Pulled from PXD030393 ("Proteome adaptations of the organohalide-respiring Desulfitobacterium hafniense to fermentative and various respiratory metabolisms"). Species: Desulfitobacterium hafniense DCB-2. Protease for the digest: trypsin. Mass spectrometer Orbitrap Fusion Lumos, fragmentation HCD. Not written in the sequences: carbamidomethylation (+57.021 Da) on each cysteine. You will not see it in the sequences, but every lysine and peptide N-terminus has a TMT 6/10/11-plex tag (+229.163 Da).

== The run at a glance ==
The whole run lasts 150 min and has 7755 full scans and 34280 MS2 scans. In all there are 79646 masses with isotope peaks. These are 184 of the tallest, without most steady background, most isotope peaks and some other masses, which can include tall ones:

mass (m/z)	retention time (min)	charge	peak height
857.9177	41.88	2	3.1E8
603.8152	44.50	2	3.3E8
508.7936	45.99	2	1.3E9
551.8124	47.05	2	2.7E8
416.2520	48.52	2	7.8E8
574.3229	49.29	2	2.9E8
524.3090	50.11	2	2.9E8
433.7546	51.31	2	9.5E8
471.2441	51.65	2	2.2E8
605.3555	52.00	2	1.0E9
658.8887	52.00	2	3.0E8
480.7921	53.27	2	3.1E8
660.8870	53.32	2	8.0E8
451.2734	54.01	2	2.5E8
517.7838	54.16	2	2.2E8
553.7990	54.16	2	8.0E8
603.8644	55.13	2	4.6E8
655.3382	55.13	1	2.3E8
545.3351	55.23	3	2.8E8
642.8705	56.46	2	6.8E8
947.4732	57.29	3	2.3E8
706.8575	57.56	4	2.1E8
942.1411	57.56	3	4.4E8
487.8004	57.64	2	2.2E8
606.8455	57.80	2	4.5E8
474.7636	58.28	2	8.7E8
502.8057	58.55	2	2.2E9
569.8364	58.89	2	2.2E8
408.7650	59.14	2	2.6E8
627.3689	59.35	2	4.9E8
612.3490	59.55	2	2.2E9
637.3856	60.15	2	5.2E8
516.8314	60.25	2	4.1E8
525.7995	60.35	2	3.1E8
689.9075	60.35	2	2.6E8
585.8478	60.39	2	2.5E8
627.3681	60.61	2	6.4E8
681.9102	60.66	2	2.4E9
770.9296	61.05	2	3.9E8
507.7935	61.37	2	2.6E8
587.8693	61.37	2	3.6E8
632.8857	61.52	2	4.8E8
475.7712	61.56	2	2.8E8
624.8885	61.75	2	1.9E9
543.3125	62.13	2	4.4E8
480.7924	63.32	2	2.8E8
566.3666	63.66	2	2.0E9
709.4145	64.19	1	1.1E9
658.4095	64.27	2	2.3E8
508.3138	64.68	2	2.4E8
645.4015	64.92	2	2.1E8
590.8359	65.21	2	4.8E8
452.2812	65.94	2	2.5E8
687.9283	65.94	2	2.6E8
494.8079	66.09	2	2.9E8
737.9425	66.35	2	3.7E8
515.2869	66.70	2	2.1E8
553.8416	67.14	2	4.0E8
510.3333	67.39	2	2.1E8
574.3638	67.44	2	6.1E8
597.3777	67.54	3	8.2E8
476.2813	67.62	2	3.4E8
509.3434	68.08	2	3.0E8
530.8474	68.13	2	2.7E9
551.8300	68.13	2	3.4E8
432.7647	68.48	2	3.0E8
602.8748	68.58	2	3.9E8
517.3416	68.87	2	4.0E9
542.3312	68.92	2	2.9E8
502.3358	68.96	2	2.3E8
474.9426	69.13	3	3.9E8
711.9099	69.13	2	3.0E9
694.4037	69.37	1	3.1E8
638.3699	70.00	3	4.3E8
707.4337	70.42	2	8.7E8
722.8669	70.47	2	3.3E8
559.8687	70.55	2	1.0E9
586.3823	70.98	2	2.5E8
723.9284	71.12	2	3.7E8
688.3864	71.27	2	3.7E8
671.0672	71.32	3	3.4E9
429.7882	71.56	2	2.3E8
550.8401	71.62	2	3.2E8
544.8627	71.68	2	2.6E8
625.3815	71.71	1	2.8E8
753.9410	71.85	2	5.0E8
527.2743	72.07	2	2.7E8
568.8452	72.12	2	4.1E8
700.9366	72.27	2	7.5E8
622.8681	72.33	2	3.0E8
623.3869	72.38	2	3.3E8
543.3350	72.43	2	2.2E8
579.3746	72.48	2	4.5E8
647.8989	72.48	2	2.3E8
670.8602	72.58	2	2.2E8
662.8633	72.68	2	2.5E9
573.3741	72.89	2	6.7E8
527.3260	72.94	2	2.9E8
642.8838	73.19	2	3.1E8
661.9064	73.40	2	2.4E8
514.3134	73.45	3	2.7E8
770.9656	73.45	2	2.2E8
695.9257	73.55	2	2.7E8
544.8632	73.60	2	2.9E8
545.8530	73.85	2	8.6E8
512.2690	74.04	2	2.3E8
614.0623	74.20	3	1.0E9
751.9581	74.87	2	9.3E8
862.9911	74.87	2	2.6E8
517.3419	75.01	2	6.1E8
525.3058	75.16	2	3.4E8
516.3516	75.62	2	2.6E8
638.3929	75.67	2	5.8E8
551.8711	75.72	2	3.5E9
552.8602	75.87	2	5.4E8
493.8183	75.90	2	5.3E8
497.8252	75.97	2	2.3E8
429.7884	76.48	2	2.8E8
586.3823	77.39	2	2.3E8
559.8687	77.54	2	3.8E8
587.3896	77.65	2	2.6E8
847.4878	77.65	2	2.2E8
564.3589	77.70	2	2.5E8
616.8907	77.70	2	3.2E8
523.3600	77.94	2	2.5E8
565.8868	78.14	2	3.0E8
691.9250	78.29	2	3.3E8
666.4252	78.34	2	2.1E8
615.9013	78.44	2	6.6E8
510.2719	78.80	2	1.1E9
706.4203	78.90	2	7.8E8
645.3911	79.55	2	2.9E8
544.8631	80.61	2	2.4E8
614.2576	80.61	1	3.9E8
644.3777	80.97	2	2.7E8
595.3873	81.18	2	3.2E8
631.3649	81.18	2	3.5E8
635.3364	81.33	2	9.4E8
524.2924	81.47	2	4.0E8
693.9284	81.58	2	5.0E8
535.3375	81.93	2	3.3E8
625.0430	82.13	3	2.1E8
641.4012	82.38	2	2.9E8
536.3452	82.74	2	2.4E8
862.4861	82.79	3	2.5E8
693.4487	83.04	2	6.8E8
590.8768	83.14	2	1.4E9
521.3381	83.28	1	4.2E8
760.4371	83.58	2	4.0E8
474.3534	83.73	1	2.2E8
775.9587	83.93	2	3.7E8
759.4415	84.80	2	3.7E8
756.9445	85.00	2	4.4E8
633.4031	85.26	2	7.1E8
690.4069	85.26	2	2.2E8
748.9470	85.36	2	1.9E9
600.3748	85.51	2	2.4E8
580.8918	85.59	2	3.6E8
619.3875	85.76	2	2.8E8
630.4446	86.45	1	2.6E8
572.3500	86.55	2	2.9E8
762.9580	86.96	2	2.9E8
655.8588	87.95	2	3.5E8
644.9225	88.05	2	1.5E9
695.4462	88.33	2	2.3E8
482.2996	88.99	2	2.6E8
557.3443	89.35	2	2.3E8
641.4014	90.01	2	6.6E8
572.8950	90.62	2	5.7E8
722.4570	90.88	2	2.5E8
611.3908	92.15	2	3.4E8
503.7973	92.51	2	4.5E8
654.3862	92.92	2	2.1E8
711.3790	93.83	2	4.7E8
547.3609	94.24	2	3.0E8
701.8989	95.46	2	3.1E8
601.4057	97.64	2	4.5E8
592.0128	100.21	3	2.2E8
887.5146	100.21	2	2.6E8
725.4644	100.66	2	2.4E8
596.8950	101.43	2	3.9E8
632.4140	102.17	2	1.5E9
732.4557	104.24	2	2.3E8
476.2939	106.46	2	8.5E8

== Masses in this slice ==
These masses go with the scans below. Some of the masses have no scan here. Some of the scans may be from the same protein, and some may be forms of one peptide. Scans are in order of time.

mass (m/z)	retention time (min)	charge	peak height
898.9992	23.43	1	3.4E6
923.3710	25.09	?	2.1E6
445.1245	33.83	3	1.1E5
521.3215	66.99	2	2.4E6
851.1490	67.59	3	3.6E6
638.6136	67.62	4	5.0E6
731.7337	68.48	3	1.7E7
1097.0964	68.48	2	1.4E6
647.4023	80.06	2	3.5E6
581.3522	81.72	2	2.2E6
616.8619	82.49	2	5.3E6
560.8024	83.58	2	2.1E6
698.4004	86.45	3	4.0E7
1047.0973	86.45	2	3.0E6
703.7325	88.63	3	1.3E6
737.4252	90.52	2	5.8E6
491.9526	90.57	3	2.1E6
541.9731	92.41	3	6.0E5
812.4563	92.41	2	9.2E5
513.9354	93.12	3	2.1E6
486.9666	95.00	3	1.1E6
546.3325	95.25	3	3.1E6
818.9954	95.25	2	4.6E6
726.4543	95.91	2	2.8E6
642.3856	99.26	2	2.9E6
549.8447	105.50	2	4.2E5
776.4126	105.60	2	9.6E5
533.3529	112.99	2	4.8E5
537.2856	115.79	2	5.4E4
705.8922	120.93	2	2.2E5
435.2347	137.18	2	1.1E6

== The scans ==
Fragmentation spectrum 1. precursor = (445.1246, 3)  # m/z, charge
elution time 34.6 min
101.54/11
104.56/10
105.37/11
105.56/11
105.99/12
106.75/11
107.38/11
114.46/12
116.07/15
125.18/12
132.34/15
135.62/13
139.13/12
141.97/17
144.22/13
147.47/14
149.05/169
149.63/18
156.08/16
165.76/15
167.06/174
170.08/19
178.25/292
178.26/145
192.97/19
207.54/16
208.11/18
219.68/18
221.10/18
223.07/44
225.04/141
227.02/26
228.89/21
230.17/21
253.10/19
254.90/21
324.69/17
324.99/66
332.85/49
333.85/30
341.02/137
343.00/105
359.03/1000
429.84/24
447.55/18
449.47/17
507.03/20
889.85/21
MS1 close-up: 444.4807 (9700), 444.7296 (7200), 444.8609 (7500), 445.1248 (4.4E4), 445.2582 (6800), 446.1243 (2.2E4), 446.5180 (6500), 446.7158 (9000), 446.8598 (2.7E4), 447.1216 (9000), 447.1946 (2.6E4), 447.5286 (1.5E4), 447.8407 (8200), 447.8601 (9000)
Matched peaks: nothing assigned
Candidate: none found

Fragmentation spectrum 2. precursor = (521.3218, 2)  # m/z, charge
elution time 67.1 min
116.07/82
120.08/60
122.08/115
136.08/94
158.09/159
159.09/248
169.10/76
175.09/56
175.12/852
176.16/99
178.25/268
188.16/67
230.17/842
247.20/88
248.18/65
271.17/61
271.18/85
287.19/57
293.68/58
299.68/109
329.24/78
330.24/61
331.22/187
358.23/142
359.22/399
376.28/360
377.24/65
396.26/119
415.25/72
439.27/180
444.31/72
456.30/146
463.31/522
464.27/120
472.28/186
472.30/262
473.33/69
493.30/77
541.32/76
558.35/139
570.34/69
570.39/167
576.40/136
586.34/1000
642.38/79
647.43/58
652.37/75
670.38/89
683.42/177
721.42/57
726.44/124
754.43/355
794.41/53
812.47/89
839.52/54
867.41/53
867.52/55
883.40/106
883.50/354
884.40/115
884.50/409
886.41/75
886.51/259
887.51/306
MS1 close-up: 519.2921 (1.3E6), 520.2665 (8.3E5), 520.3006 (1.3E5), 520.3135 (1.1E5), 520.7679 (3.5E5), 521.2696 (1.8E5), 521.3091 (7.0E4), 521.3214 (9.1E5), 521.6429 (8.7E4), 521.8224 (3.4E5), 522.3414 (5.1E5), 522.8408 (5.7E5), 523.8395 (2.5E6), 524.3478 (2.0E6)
Matched peaks:
175.12	y1
456.30	y4
570.34	y5
683.42	y6
359.22	b1
472.30	b2
586.34	b3
754.43	b5
867.52	b6
158.09	y1-NH3
271.18	y2-NH3
439.27	y4-NH3
331.22	a1
444.31	a2
558.35	a3
726.44	a5
839.52	a6
230.17	cleaved tag
Candidate: ELNPALR (confidence 98%)
Protein: endopeptidase La (Dhaf_4930, B8G0I8)

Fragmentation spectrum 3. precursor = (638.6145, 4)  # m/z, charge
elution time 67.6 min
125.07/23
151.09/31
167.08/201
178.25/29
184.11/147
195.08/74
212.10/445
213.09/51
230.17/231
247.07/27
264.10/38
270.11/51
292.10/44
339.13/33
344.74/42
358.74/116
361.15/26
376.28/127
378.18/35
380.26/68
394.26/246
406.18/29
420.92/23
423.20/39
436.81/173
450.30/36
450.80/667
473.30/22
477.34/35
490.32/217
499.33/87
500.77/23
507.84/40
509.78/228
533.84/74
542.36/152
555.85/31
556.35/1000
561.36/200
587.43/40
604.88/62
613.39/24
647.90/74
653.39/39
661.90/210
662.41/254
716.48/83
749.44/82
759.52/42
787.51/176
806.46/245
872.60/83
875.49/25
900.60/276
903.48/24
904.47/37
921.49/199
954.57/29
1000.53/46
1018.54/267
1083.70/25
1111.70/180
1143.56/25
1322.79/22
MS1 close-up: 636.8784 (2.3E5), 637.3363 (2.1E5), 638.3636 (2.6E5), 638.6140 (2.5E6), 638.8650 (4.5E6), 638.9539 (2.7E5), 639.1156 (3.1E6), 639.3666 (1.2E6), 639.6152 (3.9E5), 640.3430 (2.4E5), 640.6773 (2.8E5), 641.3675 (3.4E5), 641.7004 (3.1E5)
Matched peaks:
376.28	y1
490.32	y2
561.36	y3
662.41	y4
749.44	y5
806.46	y6
921.49	y7
1018.54	y8
509.78	y8++
587.43	b1
716.48	b2
358.74	b2++
787.51	b3
394.26	b3++
900.60	b4
450.80	b4++
499.33	b5++
1111.70	b6
556.35	b6++
604.88	b7++
1322.79	b8
661.90	b8++
473.30	y2-NH3
903.48	y7-H2O
904.47	y7-NH3
1000.53	y8-H2O
500.77	y8-H2O++
653.39	b8-NH3++
759.52	a3
872.60	a4
1083.70	a6
184.11	int. PN-CO
212.10	int. PN
213.09	int. PN[+0.9840]
270.11	int. PN[+0.9840]G
423.20	int. PNPN
230.17	cleaved tag
Candidate: KEALPNPNPNPN[+0.9840]GSTANK (confidence 99%)
Protein: Polyribonucleotide nucleotidyltransferase (pnp, B8FR00)

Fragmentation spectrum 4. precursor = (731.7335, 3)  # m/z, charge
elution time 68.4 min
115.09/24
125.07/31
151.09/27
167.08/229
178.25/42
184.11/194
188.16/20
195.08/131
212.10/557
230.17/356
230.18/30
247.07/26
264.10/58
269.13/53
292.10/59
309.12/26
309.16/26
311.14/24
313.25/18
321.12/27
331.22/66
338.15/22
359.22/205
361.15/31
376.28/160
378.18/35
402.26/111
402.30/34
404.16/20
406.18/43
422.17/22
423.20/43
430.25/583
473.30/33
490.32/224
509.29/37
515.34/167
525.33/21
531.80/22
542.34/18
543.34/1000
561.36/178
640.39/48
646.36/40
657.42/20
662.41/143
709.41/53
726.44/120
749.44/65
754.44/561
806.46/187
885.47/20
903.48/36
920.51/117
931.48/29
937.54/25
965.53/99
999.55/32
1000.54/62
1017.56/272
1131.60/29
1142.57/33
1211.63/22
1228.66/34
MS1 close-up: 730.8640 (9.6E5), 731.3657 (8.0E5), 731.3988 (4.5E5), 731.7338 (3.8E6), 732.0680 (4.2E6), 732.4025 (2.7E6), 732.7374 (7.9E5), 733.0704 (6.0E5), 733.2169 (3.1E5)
Compared with scan 3, the neutral mass is about 358.25 Da lighter. Shared peaks include scan 3's y1, y2, y3, y4, y5 and y6.
Matched peaks:
376.28	y1
490.32	y2
561.36	y3
662.41	y4
749.44	y5
806.46	y6
920.51	y7
1017.56	y8
509.29	y8++
1131.60	y9
1228.66	y10
359.22	b1
430.25	b2
543.34	b3
640.39	b4
754.44	b5
965.53	b7
473.30	y2-NH3
903.48	y7-NH3
999.55	y8-H2O
1000.54	y8-NH3
1211.63	y10-NH3
525.33	b3-H2O
331.22	a1
402.26	a2
515.34	a3
726.44	a5
937.54	a7
184.11	int. PN-CO
212.10	int. PN
269.13	int. PNG
309.16	int. PNP
423.20	int. PNPN
230.17	cleaved tag
Candidate: EALPNPNPNPNGSTANK (confidence 99%)
Protein: Polyribonucleotide nucleotidyltransferase (pnp, B8FR00)

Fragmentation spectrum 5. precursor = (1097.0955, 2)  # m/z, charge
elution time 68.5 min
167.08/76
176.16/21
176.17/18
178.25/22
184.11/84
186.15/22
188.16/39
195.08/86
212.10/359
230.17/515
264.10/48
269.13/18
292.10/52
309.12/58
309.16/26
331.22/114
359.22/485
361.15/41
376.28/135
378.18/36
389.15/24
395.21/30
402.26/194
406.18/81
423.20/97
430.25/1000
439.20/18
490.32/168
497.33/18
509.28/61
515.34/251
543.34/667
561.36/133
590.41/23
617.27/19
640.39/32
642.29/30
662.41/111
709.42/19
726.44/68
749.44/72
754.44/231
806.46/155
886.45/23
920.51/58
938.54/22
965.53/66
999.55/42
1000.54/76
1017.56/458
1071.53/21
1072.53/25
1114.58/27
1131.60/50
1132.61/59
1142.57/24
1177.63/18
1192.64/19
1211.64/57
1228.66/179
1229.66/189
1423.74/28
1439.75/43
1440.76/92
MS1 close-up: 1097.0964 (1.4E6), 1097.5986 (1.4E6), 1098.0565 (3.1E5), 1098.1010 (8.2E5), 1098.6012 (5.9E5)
Same neutral mass as scan 4, at another charge and at about the same time. Shared peaks include that scan's y4, y5, y6, y7, y8, y8++, y9 and y10.
Matched peaks:
376.28	y1
490.32	y2
561.36	y3
662.41	y4
749.44	y5
806.46	y6
920.51	y7
1017.56	y8
509.28	y8++
1131.60	y9
1228.66	y10
1439.75	y12
359.22	b1
430.25	b2
543.34	b3
640.39	b4
754.44	b5
965.53	b7
999.55	y8-H2O
1000.54	y8-NH3
1114.58	y9-NH3
1211.64	y10-NH3
331.22	a1
402.26	a2
515.34	a3
726.44	a5
184.11	int. PN-CO
212.10	int. PN
269.13	int. PNG
309.16	int. PNP
423.20	int. PNPN
230.17	cleaved tag
1132.61	y9 13C
1229.66	y10 13C
Candidate: EALPNPNPNPNGSTANK (confidence 99%)
Protein: Polyribonucleotide nucleotidyltransferase (pnp, B8FR00)

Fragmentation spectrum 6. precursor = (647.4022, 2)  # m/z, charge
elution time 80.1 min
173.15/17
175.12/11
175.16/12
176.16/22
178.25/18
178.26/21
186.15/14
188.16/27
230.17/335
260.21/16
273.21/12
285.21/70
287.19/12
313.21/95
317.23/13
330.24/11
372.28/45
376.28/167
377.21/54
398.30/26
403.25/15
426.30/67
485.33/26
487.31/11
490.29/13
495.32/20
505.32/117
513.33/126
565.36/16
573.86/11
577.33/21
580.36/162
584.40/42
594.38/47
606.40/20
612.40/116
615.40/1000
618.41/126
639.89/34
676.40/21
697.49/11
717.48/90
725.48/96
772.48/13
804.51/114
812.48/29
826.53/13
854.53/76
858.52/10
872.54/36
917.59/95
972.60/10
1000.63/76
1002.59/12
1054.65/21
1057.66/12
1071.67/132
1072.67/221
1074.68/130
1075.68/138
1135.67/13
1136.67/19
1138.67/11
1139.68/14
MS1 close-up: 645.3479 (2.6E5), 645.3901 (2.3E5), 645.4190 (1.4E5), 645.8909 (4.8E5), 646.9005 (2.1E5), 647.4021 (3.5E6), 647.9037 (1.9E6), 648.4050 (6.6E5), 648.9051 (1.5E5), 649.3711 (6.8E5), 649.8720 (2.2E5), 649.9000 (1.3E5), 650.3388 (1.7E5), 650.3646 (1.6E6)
Matched peaks:
376.28	y1
505.32	y2
618.41	y3
717.48	y4
804.51	y5
917.59	y6
377.21	b1
490.29	b2
577.33	b3
676.40	b4
487.31	y2-H2O
426.30	b2-CH4SO
513.33	b3-CH4SO
612.40	b4-CH4SO
725.48	b5-CH4SO
854.53	b6-CH4SO
615.40	prec-CH4SO++
230.17	cleaved tag
Candidate: M[+15.9949]LSVIEK (confidence 99%)
Protein: Polyribonucleotide nucleotidyltransferase (pnp, B8FR00)

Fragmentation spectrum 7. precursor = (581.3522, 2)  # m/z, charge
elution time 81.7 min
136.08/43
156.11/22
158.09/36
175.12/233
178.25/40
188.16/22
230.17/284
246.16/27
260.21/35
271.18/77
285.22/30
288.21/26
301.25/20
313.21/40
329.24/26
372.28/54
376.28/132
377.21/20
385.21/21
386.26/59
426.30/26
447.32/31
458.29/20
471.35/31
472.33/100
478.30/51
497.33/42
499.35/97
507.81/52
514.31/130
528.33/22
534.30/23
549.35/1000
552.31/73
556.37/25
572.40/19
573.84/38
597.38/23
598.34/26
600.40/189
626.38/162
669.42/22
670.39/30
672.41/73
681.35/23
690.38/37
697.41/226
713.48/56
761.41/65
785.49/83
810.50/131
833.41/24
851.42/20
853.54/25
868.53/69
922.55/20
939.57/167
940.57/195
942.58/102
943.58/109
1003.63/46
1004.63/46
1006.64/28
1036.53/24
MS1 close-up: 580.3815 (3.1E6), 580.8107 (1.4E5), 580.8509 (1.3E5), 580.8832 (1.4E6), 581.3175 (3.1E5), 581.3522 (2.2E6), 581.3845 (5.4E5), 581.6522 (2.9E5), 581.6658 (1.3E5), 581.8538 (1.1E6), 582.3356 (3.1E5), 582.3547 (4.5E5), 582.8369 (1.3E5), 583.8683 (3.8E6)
Matched peaks:
175.12	y1
288.21	y2
472.33	y4
672.41	y6
785.49	y7
377.21	b1
690.38	b4
761.41	b5
158.09	y1-NH3
271.18	y2-NH3
426.30	b2-CH4SO
497.33	b3-CH4SO
626.38	b4-CH4SO
697.41	b5-CH4SO
810.50	b6-CH4SO
549.35	prec-CH4SO++
230.17	cleaved tag
Candidate: M[+15.9949]LAEAIIR (confidence 90%)
Protein: Type I-B CRISPR-associated protein Cas8b/Csh1 (Dhaf_3939, B8FSG5)

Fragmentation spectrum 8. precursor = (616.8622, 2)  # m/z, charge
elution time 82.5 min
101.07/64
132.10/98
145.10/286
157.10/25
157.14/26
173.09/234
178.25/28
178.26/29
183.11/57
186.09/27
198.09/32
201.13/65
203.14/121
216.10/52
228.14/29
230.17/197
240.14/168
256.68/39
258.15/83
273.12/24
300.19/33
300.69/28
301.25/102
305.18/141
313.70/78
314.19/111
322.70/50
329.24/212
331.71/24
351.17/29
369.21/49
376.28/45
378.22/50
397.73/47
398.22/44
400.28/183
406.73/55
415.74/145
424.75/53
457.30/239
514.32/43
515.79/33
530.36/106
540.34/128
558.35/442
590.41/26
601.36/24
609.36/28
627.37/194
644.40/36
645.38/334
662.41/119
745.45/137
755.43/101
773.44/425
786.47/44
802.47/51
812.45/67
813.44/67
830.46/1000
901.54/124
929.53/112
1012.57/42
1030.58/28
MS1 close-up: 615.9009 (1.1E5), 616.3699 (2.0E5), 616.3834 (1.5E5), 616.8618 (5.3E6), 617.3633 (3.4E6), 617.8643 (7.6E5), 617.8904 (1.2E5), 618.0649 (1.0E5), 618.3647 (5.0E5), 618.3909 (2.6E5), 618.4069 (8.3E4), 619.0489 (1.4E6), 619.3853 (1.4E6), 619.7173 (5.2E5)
Matched peaks:
132.10	y1
203.14	y2
329.24	b1
400.28	b2
457.30	b3
558.35	b4
645.38	b5
773.44	b6
830.46	b7
929.53	b8
1030.58	b9
540.34	b4-H2O
627.37	b5-H2O
755.43	b6-H2O
812.45	b7-H2O
813.44	b7-NH3
1012.57	b9-H2O
301.25	a1
530.36	a4
745.45	a6
802.47	a7
901.54	a8
145.10	int. TA-CO
157.10	int. GV
173.09	int. TA
183.11	int. VT-H2O
186.09	int. QG
198.09	int. SQ-H2O
201.13	int. VT
216.10	int. SQ
240.14	int. GVT-H2O
258.15	int. GVT
273.12	int. SQG
101.07	Imm-Q
230.17	cleaved tag
Candidate: VAGTSQGVTAL (confidence 99%)
Protein: Polyribonucleotide nucleotidyltransferase (pnp, B8FR00)

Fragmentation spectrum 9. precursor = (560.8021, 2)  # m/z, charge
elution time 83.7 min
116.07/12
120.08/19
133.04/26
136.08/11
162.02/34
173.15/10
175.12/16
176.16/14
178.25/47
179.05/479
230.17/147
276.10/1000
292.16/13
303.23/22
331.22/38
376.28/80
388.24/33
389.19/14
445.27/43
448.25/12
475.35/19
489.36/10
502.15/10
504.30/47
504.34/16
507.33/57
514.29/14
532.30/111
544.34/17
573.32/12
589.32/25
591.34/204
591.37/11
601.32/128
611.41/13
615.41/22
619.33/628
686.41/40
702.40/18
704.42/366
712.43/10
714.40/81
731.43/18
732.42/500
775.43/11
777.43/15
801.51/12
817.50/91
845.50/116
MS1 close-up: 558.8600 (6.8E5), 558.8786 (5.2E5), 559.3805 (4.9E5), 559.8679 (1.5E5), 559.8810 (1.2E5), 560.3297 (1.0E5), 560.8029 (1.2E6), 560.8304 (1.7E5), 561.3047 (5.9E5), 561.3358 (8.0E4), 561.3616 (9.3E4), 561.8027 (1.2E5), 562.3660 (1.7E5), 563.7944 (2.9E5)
Matched peaks:
179.05	y1
276.10	y2
389.19	y3
331.22	b1
388.24	b2
445.27	b3
532.30	b4
619.33	b5
732.42	b6
845.50	b7
514.29	b4-H2O
601.32	b5-H2O
714.40	b6-H2O
303.23	a1
504.30	a4
591.34	a5
704.42	a6
817.50	a7
133.04	Imm-C(cam)
230.17	cleaved tag
Candidate: TGGSSLLPC (confidence 99%)
Protein: FAD-dependent pyridine nucleotide-disulphide oxidoreductase (Dhaf_0851, B8FX28)

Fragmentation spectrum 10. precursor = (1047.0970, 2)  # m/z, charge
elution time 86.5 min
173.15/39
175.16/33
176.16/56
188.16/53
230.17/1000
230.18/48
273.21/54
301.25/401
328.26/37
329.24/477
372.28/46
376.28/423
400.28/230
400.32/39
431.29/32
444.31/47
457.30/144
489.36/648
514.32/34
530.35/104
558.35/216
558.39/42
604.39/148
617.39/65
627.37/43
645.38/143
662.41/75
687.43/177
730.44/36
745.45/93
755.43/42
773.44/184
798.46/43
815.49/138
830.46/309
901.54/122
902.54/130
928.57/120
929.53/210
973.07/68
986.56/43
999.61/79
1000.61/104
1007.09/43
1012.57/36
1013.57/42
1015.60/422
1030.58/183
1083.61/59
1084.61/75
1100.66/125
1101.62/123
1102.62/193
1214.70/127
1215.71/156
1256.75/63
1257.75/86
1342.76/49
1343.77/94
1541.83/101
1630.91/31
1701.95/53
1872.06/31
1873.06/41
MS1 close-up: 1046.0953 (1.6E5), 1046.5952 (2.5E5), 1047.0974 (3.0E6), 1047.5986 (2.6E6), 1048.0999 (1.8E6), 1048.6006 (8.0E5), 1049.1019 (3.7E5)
Relative to scan 8, the neutral mass is about 860.47 Da heavier. Recurring here: that scan's b2, b3, b4, b5, b6, b7, b8 and b9.
Matched peaks:
376.28	y1
489.36	y2
604.39	y3
329.24	b1
400.28	b2
457.30	b3
558.35	b4
645.38	b5
773.44	b6
830.46	b7
929.53	b8
1030.58	b9
1101.62	b10
1214.70	b11
1342.76	b12
687.43	y4-CH4SO
815.49	y5-CH4SO
928.57	y6-CH4SO
999.61	y7-CH4SO
1100.66	y8-CH4SO
1256.75	y10-CH4SO
627.37	b5-H2O
755.43	b6-H2O
1012.57	b9-H2O
1083.61	b10-H2O
301.25	a1
372.28	a2
530.35	a4
617.39	a5
745.45	a6
901.54	a8
230.17	cleaved tag
902.54	a8 13C
1013.57	b9-H2O 13C
1084.61	b10-H2O 13C
1215.71	b11 13C
1257.75	y10-CH4SO 13C
Candidate: VAGTSQGVTALQM[+15.9949]DIK (confidence 99%)
Protein: Polyribonucleotide nucleotidyltransferase (pnp, B8FR00)

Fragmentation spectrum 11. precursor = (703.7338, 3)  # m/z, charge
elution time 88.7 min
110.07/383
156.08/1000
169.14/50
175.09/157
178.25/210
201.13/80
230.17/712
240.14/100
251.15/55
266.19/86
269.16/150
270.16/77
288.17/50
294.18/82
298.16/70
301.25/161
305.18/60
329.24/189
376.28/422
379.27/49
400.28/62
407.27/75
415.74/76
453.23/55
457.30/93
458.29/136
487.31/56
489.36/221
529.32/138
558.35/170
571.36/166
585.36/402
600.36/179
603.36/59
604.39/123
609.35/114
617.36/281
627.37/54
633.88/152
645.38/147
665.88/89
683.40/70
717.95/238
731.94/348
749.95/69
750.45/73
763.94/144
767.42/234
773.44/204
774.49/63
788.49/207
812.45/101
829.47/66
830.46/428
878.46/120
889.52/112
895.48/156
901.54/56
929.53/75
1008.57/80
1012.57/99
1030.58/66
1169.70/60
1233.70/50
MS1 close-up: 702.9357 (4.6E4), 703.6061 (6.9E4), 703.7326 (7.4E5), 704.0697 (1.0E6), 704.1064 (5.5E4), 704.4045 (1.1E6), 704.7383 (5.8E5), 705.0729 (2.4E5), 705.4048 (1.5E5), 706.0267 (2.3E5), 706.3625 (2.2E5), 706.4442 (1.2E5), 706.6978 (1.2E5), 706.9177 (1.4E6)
Compared with scan 10, the neutral mass is about 16.00 Da heavier. Recurring here: that scan's b5, b6, b7, b8, b9, y1, y2 and y3.
Matched peaks:
376.28	y1
489.36	y2
604.39	y3
767.42	y4
895.48	y5
1008.57	y6
329.24	b1
400.28	b2
457.30	b3
558.35	b4
645.38	b5
773.44	b6
830.46	b7
929.53	b8
1030.58	b9
294.18	y3-NH3++
878.46	y5-NH3
627.37	b5-H2O
1012.57	b9-H2O
301.25	a1
901.54	a8
230.17	cleaved tag
Candidate: VAGTSQGVTALQM[+31.9898]DIK (confidence 90%)
Protein: Polyribonucleotide nucleotidyltransferase (pnp, B8FR00)

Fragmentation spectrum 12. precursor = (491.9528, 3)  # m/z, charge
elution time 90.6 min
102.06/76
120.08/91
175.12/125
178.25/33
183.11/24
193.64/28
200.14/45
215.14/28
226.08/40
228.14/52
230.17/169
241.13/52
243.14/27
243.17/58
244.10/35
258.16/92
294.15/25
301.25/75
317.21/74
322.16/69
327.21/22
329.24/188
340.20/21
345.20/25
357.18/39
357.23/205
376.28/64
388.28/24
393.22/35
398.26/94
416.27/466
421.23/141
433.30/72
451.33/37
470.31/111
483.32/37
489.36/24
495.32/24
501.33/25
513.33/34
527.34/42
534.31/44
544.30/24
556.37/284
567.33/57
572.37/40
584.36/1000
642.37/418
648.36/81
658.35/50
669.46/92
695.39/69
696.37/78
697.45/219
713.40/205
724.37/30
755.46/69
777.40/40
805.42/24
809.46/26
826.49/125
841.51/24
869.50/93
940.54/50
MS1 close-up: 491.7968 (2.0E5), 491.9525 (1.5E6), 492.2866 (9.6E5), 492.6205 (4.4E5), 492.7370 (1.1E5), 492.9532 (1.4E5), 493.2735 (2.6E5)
Matched peaks:
175.12	y1
322.16	y2
421.23	y3
534.31	y4
648.36	y5
777.40	y6
329.24	b1
416.27	b2
513.33	b3
584.36	b4
697.45	b5
826.49	b6
940.54	b7
258.16	y2-CH4SO
357.23	y3-CH4SO
470.31	y4-CH4SO
713.40	y6-CH4SO
398.26	b2-H2O
495.32	b3-H2O
301.25	a1
388.28	a2
556.37	a4
669.46	a5
200.14	int. NL-CO
215.14	int. LE-CO
226.08	int. EN-H2O
228.14	int. NL
243.14	int. LE
244.10	int. EN
327.21	int. NLV
357.18	int. LEN
102.06	Imm-E
230.17	cleaved tag
Candidate: VSPALENLVM[+15.9949]R (confidence 99%)
Protein: non-specific serine/threonine protein kinase (Dhaf_3844, B8FS72)

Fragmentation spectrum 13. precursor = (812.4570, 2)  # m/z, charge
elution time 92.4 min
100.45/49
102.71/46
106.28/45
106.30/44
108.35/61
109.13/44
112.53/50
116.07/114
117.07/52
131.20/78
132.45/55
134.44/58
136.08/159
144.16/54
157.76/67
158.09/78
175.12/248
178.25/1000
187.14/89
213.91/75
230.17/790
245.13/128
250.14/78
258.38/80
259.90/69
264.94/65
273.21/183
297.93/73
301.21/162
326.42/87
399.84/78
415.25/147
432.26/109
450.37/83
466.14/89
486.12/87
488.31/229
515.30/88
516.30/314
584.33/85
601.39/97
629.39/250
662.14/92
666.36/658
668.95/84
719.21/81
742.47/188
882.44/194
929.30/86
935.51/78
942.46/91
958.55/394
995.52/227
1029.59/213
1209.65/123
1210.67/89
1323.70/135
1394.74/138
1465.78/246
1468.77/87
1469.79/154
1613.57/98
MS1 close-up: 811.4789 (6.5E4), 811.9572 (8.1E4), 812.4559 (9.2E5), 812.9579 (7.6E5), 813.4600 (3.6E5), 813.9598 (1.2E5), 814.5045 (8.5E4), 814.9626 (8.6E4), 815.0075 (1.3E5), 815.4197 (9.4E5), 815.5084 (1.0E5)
Matched peaks:
175.12	y1
432.26	y4
666.36	y6
882.44	y8
995.52	y9
1209.65	y11
1323.70	y12
301.21	b1
415.25	b2
516.30	b3
629.39	b4
742.47	b5
958.55	b7
1029.59	b8
158.09	y1-NH3
245.13	y2-NH3
273.21	a1
488.31	a3
601.39	a4
136.08	Imm-Y
230.17	cleaved tag
Candidate: ANTILTDAYGLSR (confidence 99%)
Protein: endopeptidase La (Dhaf_4930, B8G0I8)

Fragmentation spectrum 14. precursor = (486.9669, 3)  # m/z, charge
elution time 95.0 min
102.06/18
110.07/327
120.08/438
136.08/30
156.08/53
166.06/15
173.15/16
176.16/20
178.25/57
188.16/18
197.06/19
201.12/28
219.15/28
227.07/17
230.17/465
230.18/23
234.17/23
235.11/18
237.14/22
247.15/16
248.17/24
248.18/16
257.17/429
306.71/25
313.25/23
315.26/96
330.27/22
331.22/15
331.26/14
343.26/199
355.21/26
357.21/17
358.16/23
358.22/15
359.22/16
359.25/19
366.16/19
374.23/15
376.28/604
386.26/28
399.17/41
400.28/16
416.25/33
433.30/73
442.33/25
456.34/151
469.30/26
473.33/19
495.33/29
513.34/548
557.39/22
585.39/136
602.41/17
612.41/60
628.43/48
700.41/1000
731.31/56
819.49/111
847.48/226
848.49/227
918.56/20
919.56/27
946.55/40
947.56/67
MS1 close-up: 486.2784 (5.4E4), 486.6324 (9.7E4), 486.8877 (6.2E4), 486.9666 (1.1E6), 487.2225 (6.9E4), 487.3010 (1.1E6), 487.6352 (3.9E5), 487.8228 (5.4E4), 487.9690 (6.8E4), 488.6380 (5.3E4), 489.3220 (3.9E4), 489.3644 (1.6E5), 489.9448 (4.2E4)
Matched peaks:
376.28	y1
513.34	y2
257.17	y2++
612.41	y3
306.71	y3++
343.26	b1
456.34	b2
585.39	b3
700.41	b4
847.48	b5
946.55	b6
359.25	y1-NH3
495.33	y2-H2O
315.26	a1
557.39	a3
819.49	a5
918.56	a6
219.15	int. FV-CO
237.14	int. VH
247.15	int. FV
358.16	int. LED
102.06	Imm-E
110.07	Imm-H
120.08	Imm-F
230.17	cleaved tag
848.49	b5 13C
Candidate: ILEDFVHK (confidence 99%)
Protein: Polyribonucleotide nucleotidyltransferase (pnp, B8FR00)

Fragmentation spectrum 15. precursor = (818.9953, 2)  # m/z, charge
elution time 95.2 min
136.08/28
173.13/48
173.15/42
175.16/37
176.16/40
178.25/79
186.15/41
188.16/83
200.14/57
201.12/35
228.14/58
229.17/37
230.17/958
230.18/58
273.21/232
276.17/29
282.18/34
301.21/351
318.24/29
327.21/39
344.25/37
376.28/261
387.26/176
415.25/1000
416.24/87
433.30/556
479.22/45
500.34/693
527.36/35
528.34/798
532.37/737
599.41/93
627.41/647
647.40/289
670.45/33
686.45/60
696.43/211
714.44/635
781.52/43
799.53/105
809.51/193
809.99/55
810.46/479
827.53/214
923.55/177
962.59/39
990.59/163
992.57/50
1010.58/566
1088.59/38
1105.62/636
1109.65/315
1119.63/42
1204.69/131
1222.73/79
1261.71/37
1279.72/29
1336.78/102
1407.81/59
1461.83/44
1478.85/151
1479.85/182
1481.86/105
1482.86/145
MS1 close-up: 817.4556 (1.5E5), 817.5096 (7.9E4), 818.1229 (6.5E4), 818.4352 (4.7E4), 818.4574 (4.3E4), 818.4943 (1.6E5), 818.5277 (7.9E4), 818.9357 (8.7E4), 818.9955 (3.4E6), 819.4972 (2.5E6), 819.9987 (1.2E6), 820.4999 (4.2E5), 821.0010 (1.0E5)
Matched peaks:
376.28	y1
433.30	y2
532.37	y3
647.40	y4
810.46	y5
923.55	y6
1010.58	y7
1109.65	y8
1222.73	y9
1336.78	y10
301.21	b1
415.25	b2
528.34	b3
627.41	b4
714.44	b5
827.53	b6
990.59	b7
1105.62	b8
1204.69	b9
1261.71	b10
992.57	y7-H2O
696.43	b5-H2O
809.51	b6-H2O
1088.59	b8-NH3
273.21	a1
387.26	a2
500.34	a3
599.41	a4
686.45	a5
799.53	a6
962.59	a7
809.99	prec-H2O++
173.13	int. SI-CO
200.14	int. NI-CO
201.12	int. SI
228.14	int. NI
327.21	int. NIV
479.22	int. SIYD
136.08	Imm-Y
230.17	cleaved tag
Candidate: ANIVSIYDVGK (confidence 99%)
Protein: non-specific serine/threonine protein kinase (Dhaf_3844, B8FS72)

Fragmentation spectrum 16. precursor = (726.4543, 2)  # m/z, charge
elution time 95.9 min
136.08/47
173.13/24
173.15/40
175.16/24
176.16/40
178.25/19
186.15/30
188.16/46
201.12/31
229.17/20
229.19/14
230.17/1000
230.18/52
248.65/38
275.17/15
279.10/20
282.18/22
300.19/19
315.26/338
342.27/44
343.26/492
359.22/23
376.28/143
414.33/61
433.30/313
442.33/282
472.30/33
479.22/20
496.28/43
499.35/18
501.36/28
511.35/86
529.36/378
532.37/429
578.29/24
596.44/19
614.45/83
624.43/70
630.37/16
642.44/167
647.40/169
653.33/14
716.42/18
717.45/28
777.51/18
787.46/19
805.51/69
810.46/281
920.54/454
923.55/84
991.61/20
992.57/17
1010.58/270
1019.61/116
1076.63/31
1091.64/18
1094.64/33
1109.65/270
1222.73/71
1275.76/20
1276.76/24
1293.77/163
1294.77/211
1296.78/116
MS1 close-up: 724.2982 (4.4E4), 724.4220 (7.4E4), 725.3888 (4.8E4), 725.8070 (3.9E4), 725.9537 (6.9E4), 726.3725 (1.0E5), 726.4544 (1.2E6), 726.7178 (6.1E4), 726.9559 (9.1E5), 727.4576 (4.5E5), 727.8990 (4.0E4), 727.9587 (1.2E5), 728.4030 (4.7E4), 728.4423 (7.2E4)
Relative to scan 15, this peptide measures about 185.08 Da lighter. Recurring here: scan 15's y1, y2, y3, y4, y5, y6, y7 and y8. Shifted by that mass: that scan's b3 to 343.26 (b1 here), b4 to 442.33 (b2 here), b5 to 529.36 (b3 here), b6 to 642.44 (b4 here), b7 to 805.51 (b5 here).
Matched peaks:
376.28	y1
433.30	y2
532.37	y3
647.40	y4
810.46	y5
923.55	y6
1010.58	y7
1109.65	y8
343.26	b1
442.33	b2
529.36	b3
642.44	b4
805.51	b5
920.54	b6
1019.61	b7
1076.63	b8
630.37	y4-NH3
992.57	y7-H2O
1091.64	y8-H2O
511.35	b3-H2O
624.43	b4-H2O
315.26	a1
414.33	a2
501.36	a3
614.45	a4
777.51	a5
991.61	a7
717.45	prec-H2O++
173.13	int. SI-CO
201.12	int. SI
279.10	int. YD
282.18	int. VSI-H2O
300.19	int. VSI
479.22	int. SIYD
136.08	Imm-Y
230.17	cleaved tag
Candidate: IVSIYDVGK (confidence 99%)
Protein: non-specific serine/threonine protein kinase (Dhaf_3844, B8FS72)

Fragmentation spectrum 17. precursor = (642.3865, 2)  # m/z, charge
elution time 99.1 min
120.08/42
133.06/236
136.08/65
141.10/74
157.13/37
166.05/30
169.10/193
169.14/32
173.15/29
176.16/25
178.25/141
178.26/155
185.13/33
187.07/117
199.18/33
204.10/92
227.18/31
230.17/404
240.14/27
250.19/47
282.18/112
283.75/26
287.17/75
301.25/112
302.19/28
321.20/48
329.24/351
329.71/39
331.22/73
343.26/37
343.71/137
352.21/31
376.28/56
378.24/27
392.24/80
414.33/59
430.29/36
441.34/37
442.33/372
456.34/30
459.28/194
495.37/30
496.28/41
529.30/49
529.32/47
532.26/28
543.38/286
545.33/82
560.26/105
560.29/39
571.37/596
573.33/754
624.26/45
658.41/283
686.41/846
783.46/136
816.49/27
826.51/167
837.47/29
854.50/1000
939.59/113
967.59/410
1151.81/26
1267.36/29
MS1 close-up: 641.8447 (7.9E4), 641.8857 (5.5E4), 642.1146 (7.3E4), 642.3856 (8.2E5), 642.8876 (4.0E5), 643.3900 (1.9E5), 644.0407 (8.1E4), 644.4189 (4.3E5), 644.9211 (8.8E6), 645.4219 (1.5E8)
Matched peaks:
133.06	y1
204.10	y2
331.22	b1
459.28	b2
573.33	b3
686.41	b4
783.46	b5
854.50	b6
967.59	b7
187.07	y2-NH3
837.47	b6-NH3
545.33	a3
658.41	a4
826.51	a6
939.59	a7
141.10	int. PA-CO
157.13	int. AL-CO
169.10	int. PA
185.13	int. AL
199.18	int. LL-CO
227.18	int. LL
282.18	int. LPA
230.17	cleaved tag
Candidate: TQNLPALLAN (confidence 99%)
Protein: Type I-B CRISPR-associated protein Cas8b/Csh1 (Dhaf_3939, B8FSG5)

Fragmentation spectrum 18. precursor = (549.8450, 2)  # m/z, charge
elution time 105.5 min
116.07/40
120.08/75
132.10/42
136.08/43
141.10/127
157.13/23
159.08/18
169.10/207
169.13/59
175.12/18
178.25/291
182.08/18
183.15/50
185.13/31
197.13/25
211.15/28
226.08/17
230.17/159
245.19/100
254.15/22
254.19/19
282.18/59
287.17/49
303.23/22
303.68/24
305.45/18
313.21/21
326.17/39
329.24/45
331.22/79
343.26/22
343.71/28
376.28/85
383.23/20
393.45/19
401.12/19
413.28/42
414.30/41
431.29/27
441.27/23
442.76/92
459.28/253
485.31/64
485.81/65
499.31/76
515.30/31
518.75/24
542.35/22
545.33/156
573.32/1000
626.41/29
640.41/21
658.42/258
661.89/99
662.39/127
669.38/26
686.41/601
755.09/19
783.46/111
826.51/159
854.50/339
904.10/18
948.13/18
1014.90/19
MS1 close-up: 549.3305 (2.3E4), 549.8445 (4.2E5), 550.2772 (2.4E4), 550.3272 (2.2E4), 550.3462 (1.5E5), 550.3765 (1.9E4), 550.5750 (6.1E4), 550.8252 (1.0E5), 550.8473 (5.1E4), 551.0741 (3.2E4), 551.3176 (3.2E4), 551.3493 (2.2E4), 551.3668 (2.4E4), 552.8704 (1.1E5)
Compared with scan 17, the neutral mass is about 185.08 Da lighter. Shared peaks include that scan's b1, b2, b3, b4, b5 and b6.
Matched peaks:
132.10	y1
245.19	y2
413.28	y4
640.41	y6
331.22	b1
459.28	b2
573.32	b3
686.41	b4
783.46	b5
854.50	b6
441.27	b2-H2O
669.38	b4-NH3
303.23	a1
431.29	a2
545.33	a3
658.42	a4
826.51	a6
141.10	int. PA-CO
157.13	int. AL-CO
169.10	int. PA
183.15	int. LP-CO
185.13	int. AL
211.15	int. LP
282.18	int. LPA
230.17	cleaved tag
Candidate: TQNLPALL (confidence 99%)
Protein: Type I-B CRISPR-associated protein Cas8b/Csh1 (Dhaf_3939, B8FSG5)

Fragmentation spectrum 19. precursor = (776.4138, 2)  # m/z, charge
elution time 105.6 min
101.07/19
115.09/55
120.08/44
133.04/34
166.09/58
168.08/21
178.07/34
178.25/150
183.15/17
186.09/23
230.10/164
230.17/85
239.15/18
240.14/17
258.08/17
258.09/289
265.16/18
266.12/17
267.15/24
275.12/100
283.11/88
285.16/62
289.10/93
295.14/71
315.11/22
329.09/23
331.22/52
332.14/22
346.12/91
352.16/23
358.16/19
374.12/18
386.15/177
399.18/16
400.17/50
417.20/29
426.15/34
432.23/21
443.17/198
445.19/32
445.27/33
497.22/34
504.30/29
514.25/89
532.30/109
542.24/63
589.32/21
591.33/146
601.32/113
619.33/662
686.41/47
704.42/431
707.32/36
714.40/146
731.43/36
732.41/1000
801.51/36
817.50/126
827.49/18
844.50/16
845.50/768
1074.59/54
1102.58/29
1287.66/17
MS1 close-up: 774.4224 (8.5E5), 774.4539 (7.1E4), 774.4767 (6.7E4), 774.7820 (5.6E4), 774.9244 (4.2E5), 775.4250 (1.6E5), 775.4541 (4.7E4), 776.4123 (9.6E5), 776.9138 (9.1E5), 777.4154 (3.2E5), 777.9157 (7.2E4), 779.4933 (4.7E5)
Compared with scan 9, this peptide measures about 431.22 Da heavier. Shared peaks include scan 9's b1, b3, b4, b5, b6 and b7. Moved by the same mass: that scan's y2 to 707.32 (y6 here).
Matched peaks:
166.09	y1
265.16	y2
707.32	y6
331.22	b1
445.27	b3
532.30	b4
619.33	b5
732.41	b6
845.50	b7
1102.58	b9
1287.66	b11
432.23	y4-H2O
601.32	b5-H2O
714.40	b6-H2O
827.49	b7-H2O
504.30	a4
591.33	a5
704.42	a6
817.50	a7
1074.59	a9
186.09	int. QG
230.10	int. PC-CO
258.09	int. PC
285.16	int. QGV
289.10	int. CQ
346.12	int. CQG
386.15	int. PCQ
443.17	int. PCQG
445.19	int. CQGV
542.24	int. PCQGV
101.07	Imm-Q
120.08	Imm-F
133.04	Imm-C(cam)
230.17	cleaved tag
Candidate: TGGSSLLPCQGVF (confidence 99%)
Protein: FAD-dependent pyridine nucleotide-disulphide oxidoreductase (Dhaf_0851, B8FX28)

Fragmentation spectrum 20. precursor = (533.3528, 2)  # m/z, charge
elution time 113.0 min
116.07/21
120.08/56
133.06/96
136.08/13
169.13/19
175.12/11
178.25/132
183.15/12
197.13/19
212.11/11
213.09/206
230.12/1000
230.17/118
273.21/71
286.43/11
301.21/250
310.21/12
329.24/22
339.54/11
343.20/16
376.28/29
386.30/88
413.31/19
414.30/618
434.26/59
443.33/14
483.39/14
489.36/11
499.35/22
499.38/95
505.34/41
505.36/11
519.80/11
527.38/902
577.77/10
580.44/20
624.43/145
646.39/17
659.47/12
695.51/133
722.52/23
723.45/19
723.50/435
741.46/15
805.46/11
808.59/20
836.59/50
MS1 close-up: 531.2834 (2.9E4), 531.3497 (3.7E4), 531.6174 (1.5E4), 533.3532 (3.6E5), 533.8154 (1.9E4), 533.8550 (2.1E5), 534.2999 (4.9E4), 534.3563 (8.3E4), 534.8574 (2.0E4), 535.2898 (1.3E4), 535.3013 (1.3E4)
Matched peaks:
133.06	y1
230.12	y2
343.20	y3
301.21	b1
414.30	b2
527.38	b3
624.43	b4
723.50	b5
836.59	b6
212.11	y2-H2O
213.09	y2-NH3
273.21	a1
386.30	a2
499.38	a3
695.51	a5
808.59	a6
169.13	int. PV-CO
197.13	int. PV
310.21	int. LPV
230.17	cleaved tag
Candidate: ALLPVIPN (confidence 99%)
Protein: Polyribonucleotide nucleotidyltransferase (pnp, B8FR00)

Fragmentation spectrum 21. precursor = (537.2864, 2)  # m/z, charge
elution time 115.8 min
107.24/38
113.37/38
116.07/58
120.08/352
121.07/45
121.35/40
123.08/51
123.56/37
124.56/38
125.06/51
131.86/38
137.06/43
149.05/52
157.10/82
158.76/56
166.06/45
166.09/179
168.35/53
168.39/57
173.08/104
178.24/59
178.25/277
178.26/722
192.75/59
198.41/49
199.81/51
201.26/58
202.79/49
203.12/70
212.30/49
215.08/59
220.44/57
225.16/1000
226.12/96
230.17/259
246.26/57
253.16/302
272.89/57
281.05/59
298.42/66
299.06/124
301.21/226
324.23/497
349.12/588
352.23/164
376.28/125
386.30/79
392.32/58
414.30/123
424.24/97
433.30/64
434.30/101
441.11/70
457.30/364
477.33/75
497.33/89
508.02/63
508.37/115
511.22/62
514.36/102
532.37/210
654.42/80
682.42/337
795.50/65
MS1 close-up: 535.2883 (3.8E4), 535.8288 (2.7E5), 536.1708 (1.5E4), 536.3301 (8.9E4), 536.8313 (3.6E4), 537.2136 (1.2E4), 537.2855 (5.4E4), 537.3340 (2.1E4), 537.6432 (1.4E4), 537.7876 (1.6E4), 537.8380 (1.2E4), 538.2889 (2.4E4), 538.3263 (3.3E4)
Matched peaks: nothing assigned
Candidate: no confident match

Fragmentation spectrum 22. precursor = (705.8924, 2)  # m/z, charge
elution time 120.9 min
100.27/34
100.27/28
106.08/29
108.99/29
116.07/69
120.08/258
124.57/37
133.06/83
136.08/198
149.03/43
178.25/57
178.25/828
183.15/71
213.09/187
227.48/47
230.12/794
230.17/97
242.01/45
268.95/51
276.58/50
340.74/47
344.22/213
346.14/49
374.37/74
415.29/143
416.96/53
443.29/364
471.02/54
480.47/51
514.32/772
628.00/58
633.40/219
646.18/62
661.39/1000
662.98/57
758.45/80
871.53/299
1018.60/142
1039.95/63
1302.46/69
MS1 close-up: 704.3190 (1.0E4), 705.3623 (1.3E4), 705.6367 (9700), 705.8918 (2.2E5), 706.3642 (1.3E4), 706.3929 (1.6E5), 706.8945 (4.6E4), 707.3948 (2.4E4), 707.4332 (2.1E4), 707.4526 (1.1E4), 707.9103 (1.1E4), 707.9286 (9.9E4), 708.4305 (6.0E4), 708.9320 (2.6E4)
Matched peaks:
133.06	y1
230.12	y2
344.22	b1
443.29	b2
514.32	b3
661.39	b4
758.45	b5
871.53	b6
1018.60	b7
213.09	y2-NH3
415.29	a2
633.40	a4
120.08	Imm-F
136.08	Imm-Y
230.17	cleaved tag
Candidate: NVAFPIFYPN (confidence 99%)
Protein: Type I-B CRISPR-associated protein Cas8b/Csh1 (Dhaf_3939, B8FSG5)

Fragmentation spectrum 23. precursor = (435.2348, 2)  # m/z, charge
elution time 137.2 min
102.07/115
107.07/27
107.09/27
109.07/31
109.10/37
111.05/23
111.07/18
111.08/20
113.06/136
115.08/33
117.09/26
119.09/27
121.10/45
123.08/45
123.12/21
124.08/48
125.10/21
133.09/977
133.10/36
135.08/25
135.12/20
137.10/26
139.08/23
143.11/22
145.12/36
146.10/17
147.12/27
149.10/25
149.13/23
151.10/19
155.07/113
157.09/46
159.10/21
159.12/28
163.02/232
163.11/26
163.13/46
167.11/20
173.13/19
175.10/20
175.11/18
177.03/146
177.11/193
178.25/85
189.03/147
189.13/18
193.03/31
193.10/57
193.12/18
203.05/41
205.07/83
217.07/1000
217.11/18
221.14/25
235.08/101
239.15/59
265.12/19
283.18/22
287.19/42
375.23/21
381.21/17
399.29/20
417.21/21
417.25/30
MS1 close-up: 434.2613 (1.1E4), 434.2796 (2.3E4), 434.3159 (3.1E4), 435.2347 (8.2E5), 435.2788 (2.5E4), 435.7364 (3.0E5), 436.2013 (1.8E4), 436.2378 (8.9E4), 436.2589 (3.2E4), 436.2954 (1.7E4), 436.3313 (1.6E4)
Matched peaks: nothing assigned
Candidate: unknown

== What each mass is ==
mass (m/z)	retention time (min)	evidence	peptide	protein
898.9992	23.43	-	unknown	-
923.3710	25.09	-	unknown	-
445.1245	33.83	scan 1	unknown	-
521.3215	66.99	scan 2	ELNPALR	endopeptidase La (B8G0I8)
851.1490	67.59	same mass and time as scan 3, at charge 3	KEALPNPNPNPN[+0.9840]GSTANK	pnp
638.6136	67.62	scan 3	KEALPNPNPNPN[+0.9840]GSTANK	pnp
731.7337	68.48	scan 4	EALPNPNPNPNGSTANK	pnp
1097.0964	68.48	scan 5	EALPNPNPNPNGSTANK	pnp
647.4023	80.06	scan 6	M[+15.9949]LSVIEK	pnp
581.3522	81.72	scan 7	M[+15.9949]LAEAIIR	Type I-B CRISPR-associated protein Cas8b/Csh1 (B8FSG5)
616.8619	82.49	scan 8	VAGTSQGVTAL	pnp
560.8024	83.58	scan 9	TGGSSLLPC	FAD-dependent pyridine nucleotide-disulphide oxidoreductase (B8FX28)
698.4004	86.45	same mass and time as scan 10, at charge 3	VAGTSQGVTALQM[+15.9949]DIK	pnp
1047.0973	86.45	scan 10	VAGTSQGVTALQM[+15.9949]DIK	pnp
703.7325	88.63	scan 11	VAGTSQGVTALQM[+31.9898]DIK	pnp
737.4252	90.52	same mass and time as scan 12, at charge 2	VSPALENLVM[+15.9949]R	non-specific serine/threonine protein kinase (B8FS72)
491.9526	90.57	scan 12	VSPALENLVM[+15.9949]R	non-specific serine/threonine protein kinase (B8FS72)
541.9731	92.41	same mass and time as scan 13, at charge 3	ANTILTDAYGLSR	endopeptidase La (B8G0I8)
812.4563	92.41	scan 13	ANTILTDAYGLSR	endopeptidase La (B8G0I8)
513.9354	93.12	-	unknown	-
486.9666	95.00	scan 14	ILEDFVHK	pnp
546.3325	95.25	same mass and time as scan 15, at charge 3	ANIVSIYDVGK	non-specific serine/threonine protein kinase (B8FS72)
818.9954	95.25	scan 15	ANIVSIYDVGK	non-specific serine/threonine protein kinase (B8FS72)
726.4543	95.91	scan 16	IVSIYDVGK	non-specific serine/threonine protein kinase (B8FS72)
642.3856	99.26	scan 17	TQNLPALLAN	Type I-B CRISPR-associated protein Cas8b/Csh1 (B8FSG5)
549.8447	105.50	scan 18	TQNLPALL	Type I-B CRISPR-associated protein Cas8b/Csh1 (B8FSG5)
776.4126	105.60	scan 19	TGGSSLLPCQGVF	FAD-dependent pyridine nucleotide-disulphide oxidoreductase (B8FX28)
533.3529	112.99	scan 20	ALLPVIPN	pnp
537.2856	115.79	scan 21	unknown	-
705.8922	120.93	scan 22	NVAFPIFYPN	Type I-B CRISPR-associated protein Cas8b/Csh1 (B8FSG5)
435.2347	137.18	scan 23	unknown	-

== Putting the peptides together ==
- Scans 2 and 13: 2 peptides of endopeptidase La (Dhaf_4930, B8G0I8). These scans cover residues 378-384 and 433-445 of its 652 residues.
- Scans 3, 4, 5, 6, 8, 10, 11, 14 and 20: 7 peptides of Polyribonucleotide nucleotidyltransferase (pnp, B8FR00). These scans cover residues 301-308, 415-422, 500-515, 542-548 and 701-718 of its 723 residues.
- Scans 7, 17, 18 and 22: 4 peptides of Type I-B CRISPR-associated protein Cas8b/Csh1 (Dhaf_3939, B8FSG5). These scans cover residues 1-8, 78-87 and 449-458 of its 685 residues.
- Scans 9 and 19: 2 peptides of FAD-dependent pyridine nucleotide-disulphide oxidoreductase (Dhaf_0851, B8FX28). These scans cover residues 224-236 of its 406 residues.
- Scans 12, 15 and 16: 3 peptides of non-specific serine/threonine protein kinase (Dhaf_3844, B8FS72). These scans cover residues 67-77 and 235-245 of its 579 residues.